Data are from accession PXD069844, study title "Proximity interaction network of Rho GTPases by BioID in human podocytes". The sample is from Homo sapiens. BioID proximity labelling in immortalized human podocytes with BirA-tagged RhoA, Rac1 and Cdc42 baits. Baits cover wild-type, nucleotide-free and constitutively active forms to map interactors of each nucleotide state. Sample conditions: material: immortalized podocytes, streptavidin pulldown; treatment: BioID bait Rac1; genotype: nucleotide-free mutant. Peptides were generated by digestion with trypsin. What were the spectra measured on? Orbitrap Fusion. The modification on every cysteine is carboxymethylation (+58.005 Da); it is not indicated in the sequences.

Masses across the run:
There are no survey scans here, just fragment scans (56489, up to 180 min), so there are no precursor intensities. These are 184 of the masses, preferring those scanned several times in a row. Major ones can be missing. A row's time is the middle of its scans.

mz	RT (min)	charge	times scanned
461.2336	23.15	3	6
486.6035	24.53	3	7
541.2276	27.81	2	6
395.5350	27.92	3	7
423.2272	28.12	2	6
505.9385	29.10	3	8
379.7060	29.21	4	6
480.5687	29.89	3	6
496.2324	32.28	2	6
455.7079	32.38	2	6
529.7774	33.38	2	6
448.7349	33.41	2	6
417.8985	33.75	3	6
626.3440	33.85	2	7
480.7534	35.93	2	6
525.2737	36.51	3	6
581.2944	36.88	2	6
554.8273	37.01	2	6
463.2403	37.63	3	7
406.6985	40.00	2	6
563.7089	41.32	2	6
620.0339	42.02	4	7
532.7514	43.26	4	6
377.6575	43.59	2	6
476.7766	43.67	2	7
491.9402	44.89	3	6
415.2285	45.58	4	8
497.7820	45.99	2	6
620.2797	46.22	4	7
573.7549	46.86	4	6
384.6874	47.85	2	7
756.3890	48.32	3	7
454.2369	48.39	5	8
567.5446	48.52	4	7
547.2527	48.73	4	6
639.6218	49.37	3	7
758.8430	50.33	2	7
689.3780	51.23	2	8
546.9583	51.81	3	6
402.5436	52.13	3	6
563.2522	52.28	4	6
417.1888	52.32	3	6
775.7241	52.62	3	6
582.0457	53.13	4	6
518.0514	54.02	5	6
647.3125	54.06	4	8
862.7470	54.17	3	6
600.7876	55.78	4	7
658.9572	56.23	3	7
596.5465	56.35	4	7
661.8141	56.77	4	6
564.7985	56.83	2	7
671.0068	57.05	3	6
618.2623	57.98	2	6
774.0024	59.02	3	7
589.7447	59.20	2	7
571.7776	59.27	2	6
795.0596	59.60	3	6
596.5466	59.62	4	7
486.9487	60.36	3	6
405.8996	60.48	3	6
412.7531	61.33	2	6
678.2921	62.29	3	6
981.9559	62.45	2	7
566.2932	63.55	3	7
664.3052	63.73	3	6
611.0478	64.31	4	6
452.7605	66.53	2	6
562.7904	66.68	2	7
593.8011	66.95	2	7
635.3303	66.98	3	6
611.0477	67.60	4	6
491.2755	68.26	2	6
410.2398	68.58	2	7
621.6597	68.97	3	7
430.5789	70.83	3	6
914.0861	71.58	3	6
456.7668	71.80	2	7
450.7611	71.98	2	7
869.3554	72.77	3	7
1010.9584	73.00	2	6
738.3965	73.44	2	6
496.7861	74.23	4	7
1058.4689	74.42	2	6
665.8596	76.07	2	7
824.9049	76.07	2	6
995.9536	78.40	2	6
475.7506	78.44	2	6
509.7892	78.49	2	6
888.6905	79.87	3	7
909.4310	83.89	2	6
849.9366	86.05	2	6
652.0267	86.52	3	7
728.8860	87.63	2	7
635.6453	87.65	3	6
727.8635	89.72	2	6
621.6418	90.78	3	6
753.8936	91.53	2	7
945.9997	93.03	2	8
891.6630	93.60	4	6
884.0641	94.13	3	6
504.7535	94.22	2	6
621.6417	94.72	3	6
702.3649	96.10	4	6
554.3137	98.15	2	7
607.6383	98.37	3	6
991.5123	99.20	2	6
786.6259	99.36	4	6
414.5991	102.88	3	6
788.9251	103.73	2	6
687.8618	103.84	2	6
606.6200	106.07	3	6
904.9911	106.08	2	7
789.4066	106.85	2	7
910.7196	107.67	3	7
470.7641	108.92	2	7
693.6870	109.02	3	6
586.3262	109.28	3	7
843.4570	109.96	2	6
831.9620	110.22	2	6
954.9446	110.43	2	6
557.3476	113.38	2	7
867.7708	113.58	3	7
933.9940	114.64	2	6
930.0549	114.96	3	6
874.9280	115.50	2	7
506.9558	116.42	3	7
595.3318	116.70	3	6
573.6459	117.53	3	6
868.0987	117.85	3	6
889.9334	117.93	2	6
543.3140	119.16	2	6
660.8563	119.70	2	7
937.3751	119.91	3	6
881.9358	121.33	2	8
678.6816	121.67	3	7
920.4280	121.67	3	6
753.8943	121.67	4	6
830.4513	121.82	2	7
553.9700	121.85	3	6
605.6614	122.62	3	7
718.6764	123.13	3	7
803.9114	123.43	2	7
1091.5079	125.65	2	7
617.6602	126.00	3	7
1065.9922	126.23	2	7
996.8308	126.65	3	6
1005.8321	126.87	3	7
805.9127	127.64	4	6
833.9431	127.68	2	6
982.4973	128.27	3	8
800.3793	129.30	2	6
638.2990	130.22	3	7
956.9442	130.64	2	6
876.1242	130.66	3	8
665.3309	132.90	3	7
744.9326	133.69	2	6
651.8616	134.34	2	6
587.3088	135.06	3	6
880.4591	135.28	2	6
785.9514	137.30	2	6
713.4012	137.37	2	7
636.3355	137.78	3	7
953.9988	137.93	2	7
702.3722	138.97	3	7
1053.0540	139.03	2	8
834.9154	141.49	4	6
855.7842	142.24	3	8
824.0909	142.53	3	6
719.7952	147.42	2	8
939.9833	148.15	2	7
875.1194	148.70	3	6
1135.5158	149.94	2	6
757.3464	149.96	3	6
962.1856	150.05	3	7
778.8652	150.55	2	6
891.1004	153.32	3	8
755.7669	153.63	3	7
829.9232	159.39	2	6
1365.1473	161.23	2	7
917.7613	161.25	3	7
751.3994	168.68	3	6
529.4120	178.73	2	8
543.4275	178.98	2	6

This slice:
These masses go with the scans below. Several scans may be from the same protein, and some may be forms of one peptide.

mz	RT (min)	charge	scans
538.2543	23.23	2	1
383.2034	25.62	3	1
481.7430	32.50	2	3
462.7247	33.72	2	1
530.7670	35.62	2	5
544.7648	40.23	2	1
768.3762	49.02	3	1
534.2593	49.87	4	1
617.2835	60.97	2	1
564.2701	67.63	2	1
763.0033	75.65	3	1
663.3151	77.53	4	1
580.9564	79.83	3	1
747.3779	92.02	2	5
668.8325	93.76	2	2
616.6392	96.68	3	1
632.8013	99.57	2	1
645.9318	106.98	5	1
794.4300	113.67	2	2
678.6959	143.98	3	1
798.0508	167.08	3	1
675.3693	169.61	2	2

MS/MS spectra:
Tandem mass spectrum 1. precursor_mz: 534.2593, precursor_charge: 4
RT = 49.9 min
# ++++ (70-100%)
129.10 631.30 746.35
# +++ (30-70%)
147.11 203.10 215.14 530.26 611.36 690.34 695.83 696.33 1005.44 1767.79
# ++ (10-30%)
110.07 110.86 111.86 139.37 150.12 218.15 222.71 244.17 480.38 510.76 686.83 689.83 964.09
Putative peptide: no reliable match

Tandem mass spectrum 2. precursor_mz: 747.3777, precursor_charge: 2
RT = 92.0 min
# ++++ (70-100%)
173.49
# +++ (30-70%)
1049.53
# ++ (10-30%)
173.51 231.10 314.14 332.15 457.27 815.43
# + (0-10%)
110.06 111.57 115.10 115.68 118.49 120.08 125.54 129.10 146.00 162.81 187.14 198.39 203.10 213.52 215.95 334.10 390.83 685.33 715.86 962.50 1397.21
Putative peptide: TETISFGS[+27.9949]VSPGGVK (confidence 0.20); else TETISFGSVS[+27.9949]PGGVK (confidence 0.20); else anything else (confidence 0.60)
Protein: Band 4.1-like protein 3 (EPB41L3, Q9Y2J2), if the peptide is right
Identified fragments for the first candidate:
- 120.08: Imm-F
- 129.10: y1-18
- 203.10: a2
- 231.10: b2
- 314.14: b3-18
- 332.15: b3
- 457.27: y5
- 815.43: y9
- 962.50: y10
- 1049.53: y11

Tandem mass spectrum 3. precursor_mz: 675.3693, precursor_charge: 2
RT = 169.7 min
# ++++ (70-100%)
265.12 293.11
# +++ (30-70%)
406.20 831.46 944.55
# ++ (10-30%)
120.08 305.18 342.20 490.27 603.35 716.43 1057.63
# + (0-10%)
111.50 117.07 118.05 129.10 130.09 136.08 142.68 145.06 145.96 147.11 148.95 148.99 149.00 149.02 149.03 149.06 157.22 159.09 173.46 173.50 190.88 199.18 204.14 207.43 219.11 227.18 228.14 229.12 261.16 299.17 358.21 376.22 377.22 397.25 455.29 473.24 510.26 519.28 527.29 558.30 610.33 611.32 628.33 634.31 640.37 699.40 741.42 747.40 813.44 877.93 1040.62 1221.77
Putative peptide: no peptide assigned

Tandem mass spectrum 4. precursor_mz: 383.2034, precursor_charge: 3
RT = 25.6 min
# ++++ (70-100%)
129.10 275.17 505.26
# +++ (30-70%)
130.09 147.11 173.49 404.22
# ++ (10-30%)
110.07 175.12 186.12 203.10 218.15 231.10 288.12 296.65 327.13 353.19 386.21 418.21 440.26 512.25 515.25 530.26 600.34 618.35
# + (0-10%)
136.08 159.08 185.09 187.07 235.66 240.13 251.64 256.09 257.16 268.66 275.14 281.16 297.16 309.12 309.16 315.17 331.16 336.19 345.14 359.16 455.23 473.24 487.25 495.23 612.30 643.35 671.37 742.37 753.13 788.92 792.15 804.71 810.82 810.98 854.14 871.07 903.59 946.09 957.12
Putative peptide: GKEGSALTEGAK (confidence 0.99)
Protein: Band 4.1-like protein 3 (EPB41L3, Q9Y2J2)
Identified fragments:
- 129.10: y1-18
- 130.09: y1-17
- 147.11: y1
- 159.08: int(SA)
- 186.12: b2
- 187.07: int(EG)
- 203.10: int(TE-28)
- 218.15: y2
- 231.10: int(TE)
- 257.16: y3-18
- 275.17: y3
- 288.12: int(TEG)
- 297.16: b3-18
- 315.17: b3
- 336.19: y7-18^2
- 345.14: int(EGSA)
- 359.16: int(TEGA)
- 386.21: y4-18
- 404.22: y4
- 487.25: y5-18
- 505.26: y5
- 512.25: b6-18
- 530.26: b6
- 600.34: y6-18
- 618.35: y6
- 643.35: b7
- 671.37: y7-18

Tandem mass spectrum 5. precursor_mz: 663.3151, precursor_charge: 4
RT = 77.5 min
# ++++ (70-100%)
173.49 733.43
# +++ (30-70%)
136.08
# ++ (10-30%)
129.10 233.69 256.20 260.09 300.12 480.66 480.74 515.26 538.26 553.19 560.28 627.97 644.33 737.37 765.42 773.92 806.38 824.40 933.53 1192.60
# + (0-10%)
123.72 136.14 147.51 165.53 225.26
Putative peptide: VVHASGDASYSAGDSGDAAAQPAFTGIK (confidence 0.60); else anything else (confidence 0.40)
Protein: Band 4.1-like protein 3 (EPB41L3, Q9Y2J2), if the peptide is right
Identified fragments:
- 129.10: y1-18
- 136.08: Imm-Y
- 260.09: int(SGD)
- 733.43: y7
- 737.37: b8
- 806.38: b9-18
- 824.40: b9

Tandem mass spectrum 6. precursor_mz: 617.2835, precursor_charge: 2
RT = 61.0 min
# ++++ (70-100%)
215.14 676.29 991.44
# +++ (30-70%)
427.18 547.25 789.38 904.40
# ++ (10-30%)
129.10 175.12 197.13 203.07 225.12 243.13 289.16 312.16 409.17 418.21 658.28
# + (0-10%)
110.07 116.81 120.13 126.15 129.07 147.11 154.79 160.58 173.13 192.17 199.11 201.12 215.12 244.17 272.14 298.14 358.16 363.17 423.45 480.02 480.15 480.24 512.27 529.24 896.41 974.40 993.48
Putative peptide: ELSDLEEENR (confidence 0.99)
Protein: Cytospin-B (SPECC1, Q5M775)
Identified fragments:
- 173.13: int(LS-28)
- 175.12: y1
- 201.12: int(LS)
- 203.07: int(SD)
- 215.14: a2
- 225.12: b2-18
- 243.13: b2
- 272.14: y2-17
- 289.16: y2
- 312.16: b3-18
- 358.16: int(DLE)
- 418.21: y3
- 427.18: b4-18
- 529.24: y4-18
- 547.25: y4
- 658.28: y5-18
- 676.29: y5
- 789.38: y6
- 904.40: y7
- 991.44: y8

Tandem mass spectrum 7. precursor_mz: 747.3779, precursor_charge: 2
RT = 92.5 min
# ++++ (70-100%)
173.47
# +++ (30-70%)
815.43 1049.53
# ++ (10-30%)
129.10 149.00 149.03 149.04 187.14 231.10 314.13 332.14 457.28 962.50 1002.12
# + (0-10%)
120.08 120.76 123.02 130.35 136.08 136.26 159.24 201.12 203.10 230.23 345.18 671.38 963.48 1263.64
Putative peptide: TETISFGSVS[+27.9949]PGGVK (confidence 0.75); else TETISFGS[+27.9949]VSPGGVK (confidence 0.15)
Protein: Band 4.1-like protein 3 (EPB41L3, Q9Y2J2)
Identified fragments for the first candidate:
- 120.08: Imm-F
- 129.10: y1-18
- 201.12: int(IS)
- 203.10: a2
- 231.10: b2
- 314.13: b3-18
- 332.14: b3
- 457.28: y5
- 671.38: y7
- 815.43: y9
- 962.50: y10
- 1049.53: y11

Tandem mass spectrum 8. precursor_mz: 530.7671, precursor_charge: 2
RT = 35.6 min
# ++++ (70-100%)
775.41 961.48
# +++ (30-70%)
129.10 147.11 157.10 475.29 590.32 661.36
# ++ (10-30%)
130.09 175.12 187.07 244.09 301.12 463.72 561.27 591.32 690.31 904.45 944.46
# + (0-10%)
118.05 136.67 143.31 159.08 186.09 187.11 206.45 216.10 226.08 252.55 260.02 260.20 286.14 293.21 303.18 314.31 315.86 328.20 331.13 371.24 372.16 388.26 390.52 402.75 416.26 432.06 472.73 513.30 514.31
Putative peptide: VGENADSQIK (confidence 0.99)
Protein: Histone H1.0 (H1-0, P07305)
Identified fragments:
- 129.10: a2
- 130.09: y1-17
- 147.11: y1
- 157.10: b2
- 159.08: int(GE-28)
- 186.09: int(NA)
- 187.07: int(GE)
- 216.10: int(SQ)
- 244.09: int(EN)
- 260.20: y2
- 286.14: b3
- 301.12: int(GEN)
- 371.24: y3-17
- 372.16: int(GENA)
- 388.26: y3
- 472.73: y9-17^2
- 475.29: y4
- 590.32: y5
- 661.36: y6
- 775.41: y7
- 904.45: y8
- 944.46: y9-17
- 961.48: y9

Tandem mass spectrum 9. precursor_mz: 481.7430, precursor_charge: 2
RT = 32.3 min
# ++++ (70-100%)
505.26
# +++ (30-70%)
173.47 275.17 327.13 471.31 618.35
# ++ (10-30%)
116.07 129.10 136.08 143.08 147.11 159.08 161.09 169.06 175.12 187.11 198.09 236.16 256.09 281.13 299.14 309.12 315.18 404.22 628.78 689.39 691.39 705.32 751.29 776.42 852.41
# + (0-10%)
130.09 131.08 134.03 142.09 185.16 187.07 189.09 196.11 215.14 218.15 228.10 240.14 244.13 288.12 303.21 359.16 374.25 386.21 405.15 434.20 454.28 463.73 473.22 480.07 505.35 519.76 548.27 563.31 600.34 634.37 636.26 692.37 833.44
Relative to scan 4, the neutral mass is about 185.12 Da lighter. Recurring here: scan 4's y1, y2, y3, y4, y5 and y6.
Putative peptide: EGSALTEGAK (confidence 0.99)
Protein: Band 4.1-like protein 3 (EPB41L3, Q9Y2J2)
Identified fragments:
- 129.10: y1-18
- 130.09: y1-17
- 147.11: y1
- 159.08: a2
- 169.06: b2-18
- 187.07: b2
- 215.14: int(LT)
- 218.15: y2
- 244.13: y5-18^2
- 256.09: b3-18
- 275.17: y3
- 288.12: int(TEG)
- 327.13: b4-18
- 359.16: int(TEGA)
- 386.21: y4-18
- 404.22: y4
- 505.26: y5
- 600.34: y6-18
- 618.35: y6
- 689.39: y7
- 776.42: y8
- 833.44: y9

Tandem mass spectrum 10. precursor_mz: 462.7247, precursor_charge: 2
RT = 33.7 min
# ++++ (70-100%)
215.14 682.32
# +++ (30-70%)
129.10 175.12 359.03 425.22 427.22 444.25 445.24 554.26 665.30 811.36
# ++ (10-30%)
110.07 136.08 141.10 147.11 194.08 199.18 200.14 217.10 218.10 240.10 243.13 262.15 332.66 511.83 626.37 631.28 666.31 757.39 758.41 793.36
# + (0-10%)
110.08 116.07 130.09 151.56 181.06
Putative peptide: LEQEYSR (confidence 0.99)
Protein: Disks large homolog 5 (DLG5, Q8TDM6)
Identified fragments:
- 136.08: Imm-Y
- 175.12: y1
- 215.14: a2
- 243.13: b2
- 262.15: y2
- 332.66: y5-18^2
- 425.22: y3
- 554.26: y4
- 665.30: y5-17
- 682.32: y5
- 793.36: y6-18
- 811.36: y6

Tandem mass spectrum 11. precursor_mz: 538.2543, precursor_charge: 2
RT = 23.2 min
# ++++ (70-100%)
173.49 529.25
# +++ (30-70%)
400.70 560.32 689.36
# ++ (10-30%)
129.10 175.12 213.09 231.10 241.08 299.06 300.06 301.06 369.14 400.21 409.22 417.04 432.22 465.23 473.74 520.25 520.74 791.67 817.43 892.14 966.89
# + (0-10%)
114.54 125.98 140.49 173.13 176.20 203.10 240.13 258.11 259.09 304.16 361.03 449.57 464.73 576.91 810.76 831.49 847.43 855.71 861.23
Putative peptide: EEQEKQER (confidence 0.99)
Protein: ADP-ribosylation factor-like protein 13B (ARL13B, Q3SXY8)
Identified fragments:
- 175.12: y1
- 231.10: a2
- 241.08: b2-18
- 258.11: int(EQ)
- 259.09: b2
- 304.16: y2
- 369.14: b3-18
- 400.21: y6-18^2
- 400.70: y6-17^2
- 409.22: y6^2
- 432.22: y3
- 464.73: y7-18^2
- 473.74: y7^2
- 529.25: p-18^2
- 560.32: y4
- 689.36: y5
- 817.43: y6

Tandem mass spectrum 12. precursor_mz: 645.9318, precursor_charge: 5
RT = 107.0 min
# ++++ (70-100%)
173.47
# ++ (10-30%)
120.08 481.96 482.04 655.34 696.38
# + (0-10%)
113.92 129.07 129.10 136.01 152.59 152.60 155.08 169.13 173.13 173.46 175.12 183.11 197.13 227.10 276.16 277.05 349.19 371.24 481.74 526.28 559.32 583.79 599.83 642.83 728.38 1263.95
Putative peptide: AGAPVPEPPKEEQQQALEQFAAAAAHSTPVR (confidence 0.90)
Protein: Band 4.1-like protein 3 (EPB41L3, Q9Y2J2)
Identified fragments:
- 120.08: Imm-F
- 129.07: b2
- 175.12: y1
- 371.24: y3
- 526.28: y11^2
- 559.32: y5
- 599.83: y12^2
- 655.34: y13-17^2
- 696.38: y6
- 728.38: y14^2

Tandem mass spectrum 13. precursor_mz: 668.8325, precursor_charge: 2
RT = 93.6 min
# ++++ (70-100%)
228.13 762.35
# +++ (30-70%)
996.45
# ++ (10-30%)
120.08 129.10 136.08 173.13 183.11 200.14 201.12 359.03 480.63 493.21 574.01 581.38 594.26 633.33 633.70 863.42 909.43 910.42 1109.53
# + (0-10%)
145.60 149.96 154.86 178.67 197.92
Putative peptide: LNISFPATGCQK (confidence 0.99)
Protein: Small ribosomal subunit protein eS6 (RPS6, P62753)
Identified fragments:
- 120.08: Imm-F
- 129.10: y1-18
- 173.13: int(IS-28)
- 183.11: int(IS-18)
- 200.14: a2
- 201.12: int(IS)
- 228.13: b2
- 493.21: y4
- 594.26: y5
- 762.35: y7
- 996.45: y9
- 1109.53: y10

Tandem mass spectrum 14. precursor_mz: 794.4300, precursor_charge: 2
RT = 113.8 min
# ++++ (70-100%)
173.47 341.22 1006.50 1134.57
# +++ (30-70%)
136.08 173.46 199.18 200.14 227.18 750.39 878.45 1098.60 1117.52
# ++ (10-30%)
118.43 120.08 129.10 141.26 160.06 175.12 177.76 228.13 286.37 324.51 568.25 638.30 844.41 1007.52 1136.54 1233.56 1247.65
Putative peptide: LLNIQQQLTCSLR (confidence 0.99)
Protein: Cytospin-B (SPECC1, Q5M775)
Identified fragments:
- 175.12: y1
- 199.18: a2
- 200.14: int(LN-28)
- 227.18: b2
- 228.13: int(LN)
- 341.22: b3
- 750.39: y6
- 878.45: y7
- 1006.50: y8
- 1134.57: y9
- 1247.65: y10

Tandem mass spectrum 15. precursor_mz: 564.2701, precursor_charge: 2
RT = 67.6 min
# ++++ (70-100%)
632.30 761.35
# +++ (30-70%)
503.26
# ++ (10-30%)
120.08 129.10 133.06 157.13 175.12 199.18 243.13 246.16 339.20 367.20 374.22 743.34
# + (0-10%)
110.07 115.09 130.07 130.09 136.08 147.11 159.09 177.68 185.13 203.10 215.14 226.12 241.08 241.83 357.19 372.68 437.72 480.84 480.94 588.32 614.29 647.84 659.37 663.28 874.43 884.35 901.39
Putative peptide: [-17.0265]-QAALEEEQAR (confidence 0.99)
Protein: Phosphatidylinositol-binding clathrin assembly protein (PICALM, Q13492)
Identified fragments:
- 157.13: int(AL-28)
- 175.12: y1
- 185.13: int(AL)
- 215.14: int(LE-28)
- 226.12: a3
- 243.13: int(LE)
- 246.16: y2
- 339.20: a4
- 357.19: y3-17
- 367.20: b4
- 374.22: y3
- 437.72: y7^2
- 503.26: y4
- 614.29: y5-18
- 632.30: y5
- 743.34: y6-18
- 761.35: y6
- 874.43: y7

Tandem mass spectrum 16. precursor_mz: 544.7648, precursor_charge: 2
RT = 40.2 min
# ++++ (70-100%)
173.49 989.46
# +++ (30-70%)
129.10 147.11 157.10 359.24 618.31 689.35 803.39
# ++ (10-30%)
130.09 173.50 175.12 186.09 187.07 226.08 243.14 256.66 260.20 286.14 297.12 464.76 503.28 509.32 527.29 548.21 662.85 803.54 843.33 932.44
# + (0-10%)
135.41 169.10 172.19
Relative to scan 8, this peptide measures about 28.00 Da heavier. Shared peaks include scan 8's b2, b3, y1 and y2. Shifted by that mass: scan 8's y4 to 503.28, y5 to 618.31, y6 to 689.35, y7 to 803.39, y8 to 932.44.
Putative peptide: VGENADS[+27.9949]QIK (confidence 0.90)
Protein: Histone H1.0 (H1-0, P07305)
Identified fragments:
- 129.10: a2
- 130.09: y1-17
- 147.11: y1
- 157.10: b2
- 186.09: int(NA)
- 187.07: int(GE)
- 260.20: y2
- 286.14: b3
- 503.28: y4
- 618.31: y5
- 689.35: y6
- 803.39: y7
- 932.44: y8
- 989.46: y9

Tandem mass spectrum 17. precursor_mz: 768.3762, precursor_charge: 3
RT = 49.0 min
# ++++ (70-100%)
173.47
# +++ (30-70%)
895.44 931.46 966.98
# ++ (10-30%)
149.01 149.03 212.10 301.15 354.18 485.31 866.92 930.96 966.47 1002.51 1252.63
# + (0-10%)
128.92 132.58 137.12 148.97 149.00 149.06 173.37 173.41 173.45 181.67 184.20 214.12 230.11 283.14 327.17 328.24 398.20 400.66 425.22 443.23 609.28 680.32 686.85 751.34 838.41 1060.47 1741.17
Putative peptide: ASAAAAAGGGATGHPGGGQGAENPAGLK (confidence 0.90)
Protein: Sperm-associated antigen 1 (SPAG1, Q07617)
Identified fragments:
- 212.10: b3-18
- 214.12: int(AAA)
- 230.11: b3
- 283.14: b4-18
- 301.15: b4
- 354.18: b5-18
- 425.22: b6-18
- 443.23: b6
- 485.31: y5
- 686.85: y15-17^2
- 838.41: y19^2
- 866.92: y20^2
- 895.44: y21^2
- 930.96: y22^2
- 931.46: y22^2+i
- 966.47: y23^2
- 966.98: y23^2+i
- 1252.63: y14

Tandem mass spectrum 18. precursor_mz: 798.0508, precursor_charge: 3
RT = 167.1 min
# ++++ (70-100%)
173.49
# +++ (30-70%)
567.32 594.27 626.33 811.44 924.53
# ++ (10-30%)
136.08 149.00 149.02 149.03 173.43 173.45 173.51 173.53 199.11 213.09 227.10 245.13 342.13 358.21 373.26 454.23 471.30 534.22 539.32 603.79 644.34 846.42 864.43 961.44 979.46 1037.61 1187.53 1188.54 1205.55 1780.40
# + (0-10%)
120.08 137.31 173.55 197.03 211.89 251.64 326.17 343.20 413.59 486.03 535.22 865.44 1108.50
Putative peptide: IFPLMLSKNCPDKFSFSACK (confidence 0.60); else anything else (confidence 0.40)
Protein: Cytosolic carboxypeptidase 3 (AGBL3, Q8NEM8), if the peptide is right
Identified fragments:
- 120.08: Imm-F
- 358.21: b3
- 471.30: b4
- 594.27: y10^2
- 961.44: y16^2
- 1187.53: y10
- 1188.54: y10+i

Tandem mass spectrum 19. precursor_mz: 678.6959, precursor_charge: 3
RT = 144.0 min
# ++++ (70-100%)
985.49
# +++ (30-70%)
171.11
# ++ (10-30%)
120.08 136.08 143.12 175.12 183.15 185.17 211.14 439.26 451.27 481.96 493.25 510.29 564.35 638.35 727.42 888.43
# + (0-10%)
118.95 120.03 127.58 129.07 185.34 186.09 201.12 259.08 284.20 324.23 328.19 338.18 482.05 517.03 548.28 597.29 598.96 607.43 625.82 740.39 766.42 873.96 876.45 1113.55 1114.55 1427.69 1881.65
Putative peptide: AVLPLLDAQQPCYLLYR (confidence 0.99)
Protein: Twinfilin-2 (TWF2, Q6IBS0)
Identified fragments:
- 136.08: Imm-Y
- 143.12: a2
- 171.11: b2
- 175.12: y1
- 183.15: int(LP-28)
- 211.14: int(LP)
- 259.08: int(PC)
- 284.20: b3
- 324.23: int(LPL)
- 338.18: y2
- 439.26: int(PLLD)
- 451.27: y3
- 493.25: y7^2
- 510.29: int(PLLDA)
- 564.35: y4
- 607.43: b6
- 638.35: int(PLLDAQ)
- 727.42: y5
- 888.43: y6
- 985.49: y7
- 1113.55: y8
- 1114.55: y8+i
- 1427.69: y11

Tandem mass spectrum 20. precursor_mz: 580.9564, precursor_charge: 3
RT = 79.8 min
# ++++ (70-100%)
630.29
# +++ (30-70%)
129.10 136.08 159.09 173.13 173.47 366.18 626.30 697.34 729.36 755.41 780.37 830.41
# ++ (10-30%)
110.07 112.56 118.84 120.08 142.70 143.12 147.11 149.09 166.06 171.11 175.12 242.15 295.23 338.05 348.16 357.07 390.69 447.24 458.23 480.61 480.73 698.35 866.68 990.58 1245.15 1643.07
Putative peptide: [+27.9949]-HLSPYATLTVGDSSHK (confidence 0.90)
Protein: Extended synaptotagmin-1 (ESYT1, Q9BSJ8)
Identified fragments:
- 110.07: Imm-H
- 129.10: y1-18
- 136.08: Imm-Y
- 147.11: y1
- 166.06: b1
- 348.16: b3-18
- 366.18: b3
- 390.69: b7-18^2
- 447.24: b8-18^2
- 458.23: y4
- 626.30: b5
- 630.29: y6
- 697.34: b6
- 729.36: y7
- 780.37: b7-18
- 830.41: y8

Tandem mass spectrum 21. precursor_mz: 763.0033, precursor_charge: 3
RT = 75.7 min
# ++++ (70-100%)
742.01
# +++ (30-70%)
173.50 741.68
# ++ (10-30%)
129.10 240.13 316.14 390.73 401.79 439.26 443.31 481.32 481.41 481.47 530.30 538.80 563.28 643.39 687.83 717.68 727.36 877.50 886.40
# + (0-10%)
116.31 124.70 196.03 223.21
Putative peptide: [-17.0265]-QM[+15.9949]EKDETVSDCSPHIANIGR (confidence 0.90)
Protein: F-actin-capping protein subunit beta (CAPZB, P47756)
Identified fragments:
- 390.73: y7^2
- 439.26: y8^2
- 530.30: y5
- 563.28: y10^2
- 643.39: y6
- 877.50: y8
- 886.40: y16^2

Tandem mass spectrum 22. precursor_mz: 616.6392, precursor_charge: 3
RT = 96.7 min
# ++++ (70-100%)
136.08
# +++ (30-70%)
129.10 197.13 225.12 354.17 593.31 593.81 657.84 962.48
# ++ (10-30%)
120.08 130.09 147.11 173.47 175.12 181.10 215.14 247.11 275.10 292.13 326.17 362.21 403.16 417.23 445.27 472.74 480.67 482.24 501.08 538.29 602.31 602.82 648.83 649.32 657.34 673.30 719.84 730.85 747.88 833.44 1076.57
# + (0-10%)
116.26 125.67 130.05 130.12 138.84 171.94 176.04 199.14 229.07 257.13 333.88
Putative peptide: [-17.0265]-QLEYQQLEDDKLSQK (confidence 0.99)
Protein: Band 4.1-like protein 3 (EPB41L3, Q9Y2J2)
Identified fragments:
- 129.10: y1-18
- 130.09: y1-17
- 136.08: Imm-Y
- 147.11: y1
- 197.13: a2
- 225.12: b2
- 292.13: int(YQ)
- 326.17: a3
- 354.17: b3
- 362.21: y3
- 417.23: y7^2
- 472.74: y8-18^2
- 538.29: y9^2
- 593.31: y10-18^2
- 593.81: y10-17^2
- 602.31: y10^2
- 657.34: y11-18^2
- 657.84: y11-17^2
- 747.88: y12^2
- 833.44: y7
- 962.48: y8

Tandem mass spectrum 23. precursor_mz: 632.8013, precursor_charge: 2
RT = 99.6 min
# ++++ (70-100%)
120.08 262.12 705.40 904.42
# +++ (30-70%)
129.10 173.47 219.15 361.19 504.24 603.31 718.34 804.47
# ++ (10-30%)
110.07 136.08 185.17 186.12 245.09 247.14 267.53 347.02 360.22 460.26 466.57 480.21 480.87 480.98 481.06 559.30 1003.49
Putative peptide: FNVWDVGGQDK (confidence 0.99)
Protein: ADP-ribosylation factor 6 (ARF6, P62330)
Identified fragments:
- 120.08: Imm-F
- 129.10: y1-18
- 245.09: b2-17
- 262.12: b2
- 361.19: b3
- 504.24: y5
- 603.31: y6
- 718.34: y7
- 904.42: y8
- 1003.49: y9

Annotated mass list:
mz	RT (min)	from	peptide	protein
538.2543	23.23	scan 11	EEQEKQER	ARL13B
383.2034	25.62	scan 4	GKEGSALTEGAK	EPB41L3
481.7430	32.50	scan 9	EGSALTEGAK	EPB41L3
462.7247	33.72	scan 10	LEQEYSR	DLG5
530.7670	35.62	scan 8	VGENADSQIK	H1-0
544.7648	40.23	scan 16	VGENADS[+27.9949]QIK	H1-0
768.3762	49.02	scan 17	ASAAAAAGGGATGHPGGGQGAENPAGLK	SPAG1
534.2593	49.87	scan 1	unlabelled	-
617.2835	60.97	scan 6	ELSDLEEENR	SPECC1
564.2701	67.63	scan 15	[-17.0265]-QAALEEEQAR	PICALM
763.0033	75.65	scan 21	[-17.0265]-QM[+15.9949]EKDETVSDCSPHIANIGR	CAPZB
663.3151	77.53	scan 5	VVHASGDASYSAGDSGDAAAQPAFTGIK (uncertain)	EPB41L3, if the peptide is right
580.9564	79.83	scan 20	[+27.9949]-HLSPYATLTVGDSSHK	ESYT1
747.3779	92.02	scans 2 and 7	TETISFGSVS[+27.9949]PGGVK (site uncertain)	EPB41L3
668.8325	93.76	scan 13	LNISFPATGCQK	RPS6
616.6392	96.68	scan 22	[-17.0265]-QLEYQQLEDDKLSQK	EPB41L3
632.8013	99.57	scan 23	FNVWDVGGQDK	ARF6
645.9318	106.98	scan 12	AGAPVPEPPKEEQQQALEQFAAAAAHSTPVR	EPB41L3
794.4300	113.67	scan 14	LLNIQQQLTCSLR	SPECC1
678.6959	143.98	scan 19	AVLPLLDAQQPCYLLYR	TWF2
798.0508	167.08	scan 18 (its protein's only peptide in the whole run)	IFPLMLSKNCPDKFSFSACK (uncertain)	AGBL3, if the peptide is right (rests on one peptide)
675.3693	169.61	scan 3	unlabelled	-

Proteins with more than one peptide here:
- Scans 4, 7, 9, 12 and 22: 5 peptides of Band 4.1-like protein 3 (EPB41L3, Q9Y2J2). These scans cover residues 29-59, 76-90, 891-902 and 953-967 of its 1087 residues. Scans 2 and 5 may belong here too.
- Scans 6 and 14: 2 peptides of Cytospin-B (SPECC1, Q5M775). These scans cover residues 239-248 and 484-496 of its 1068 residues.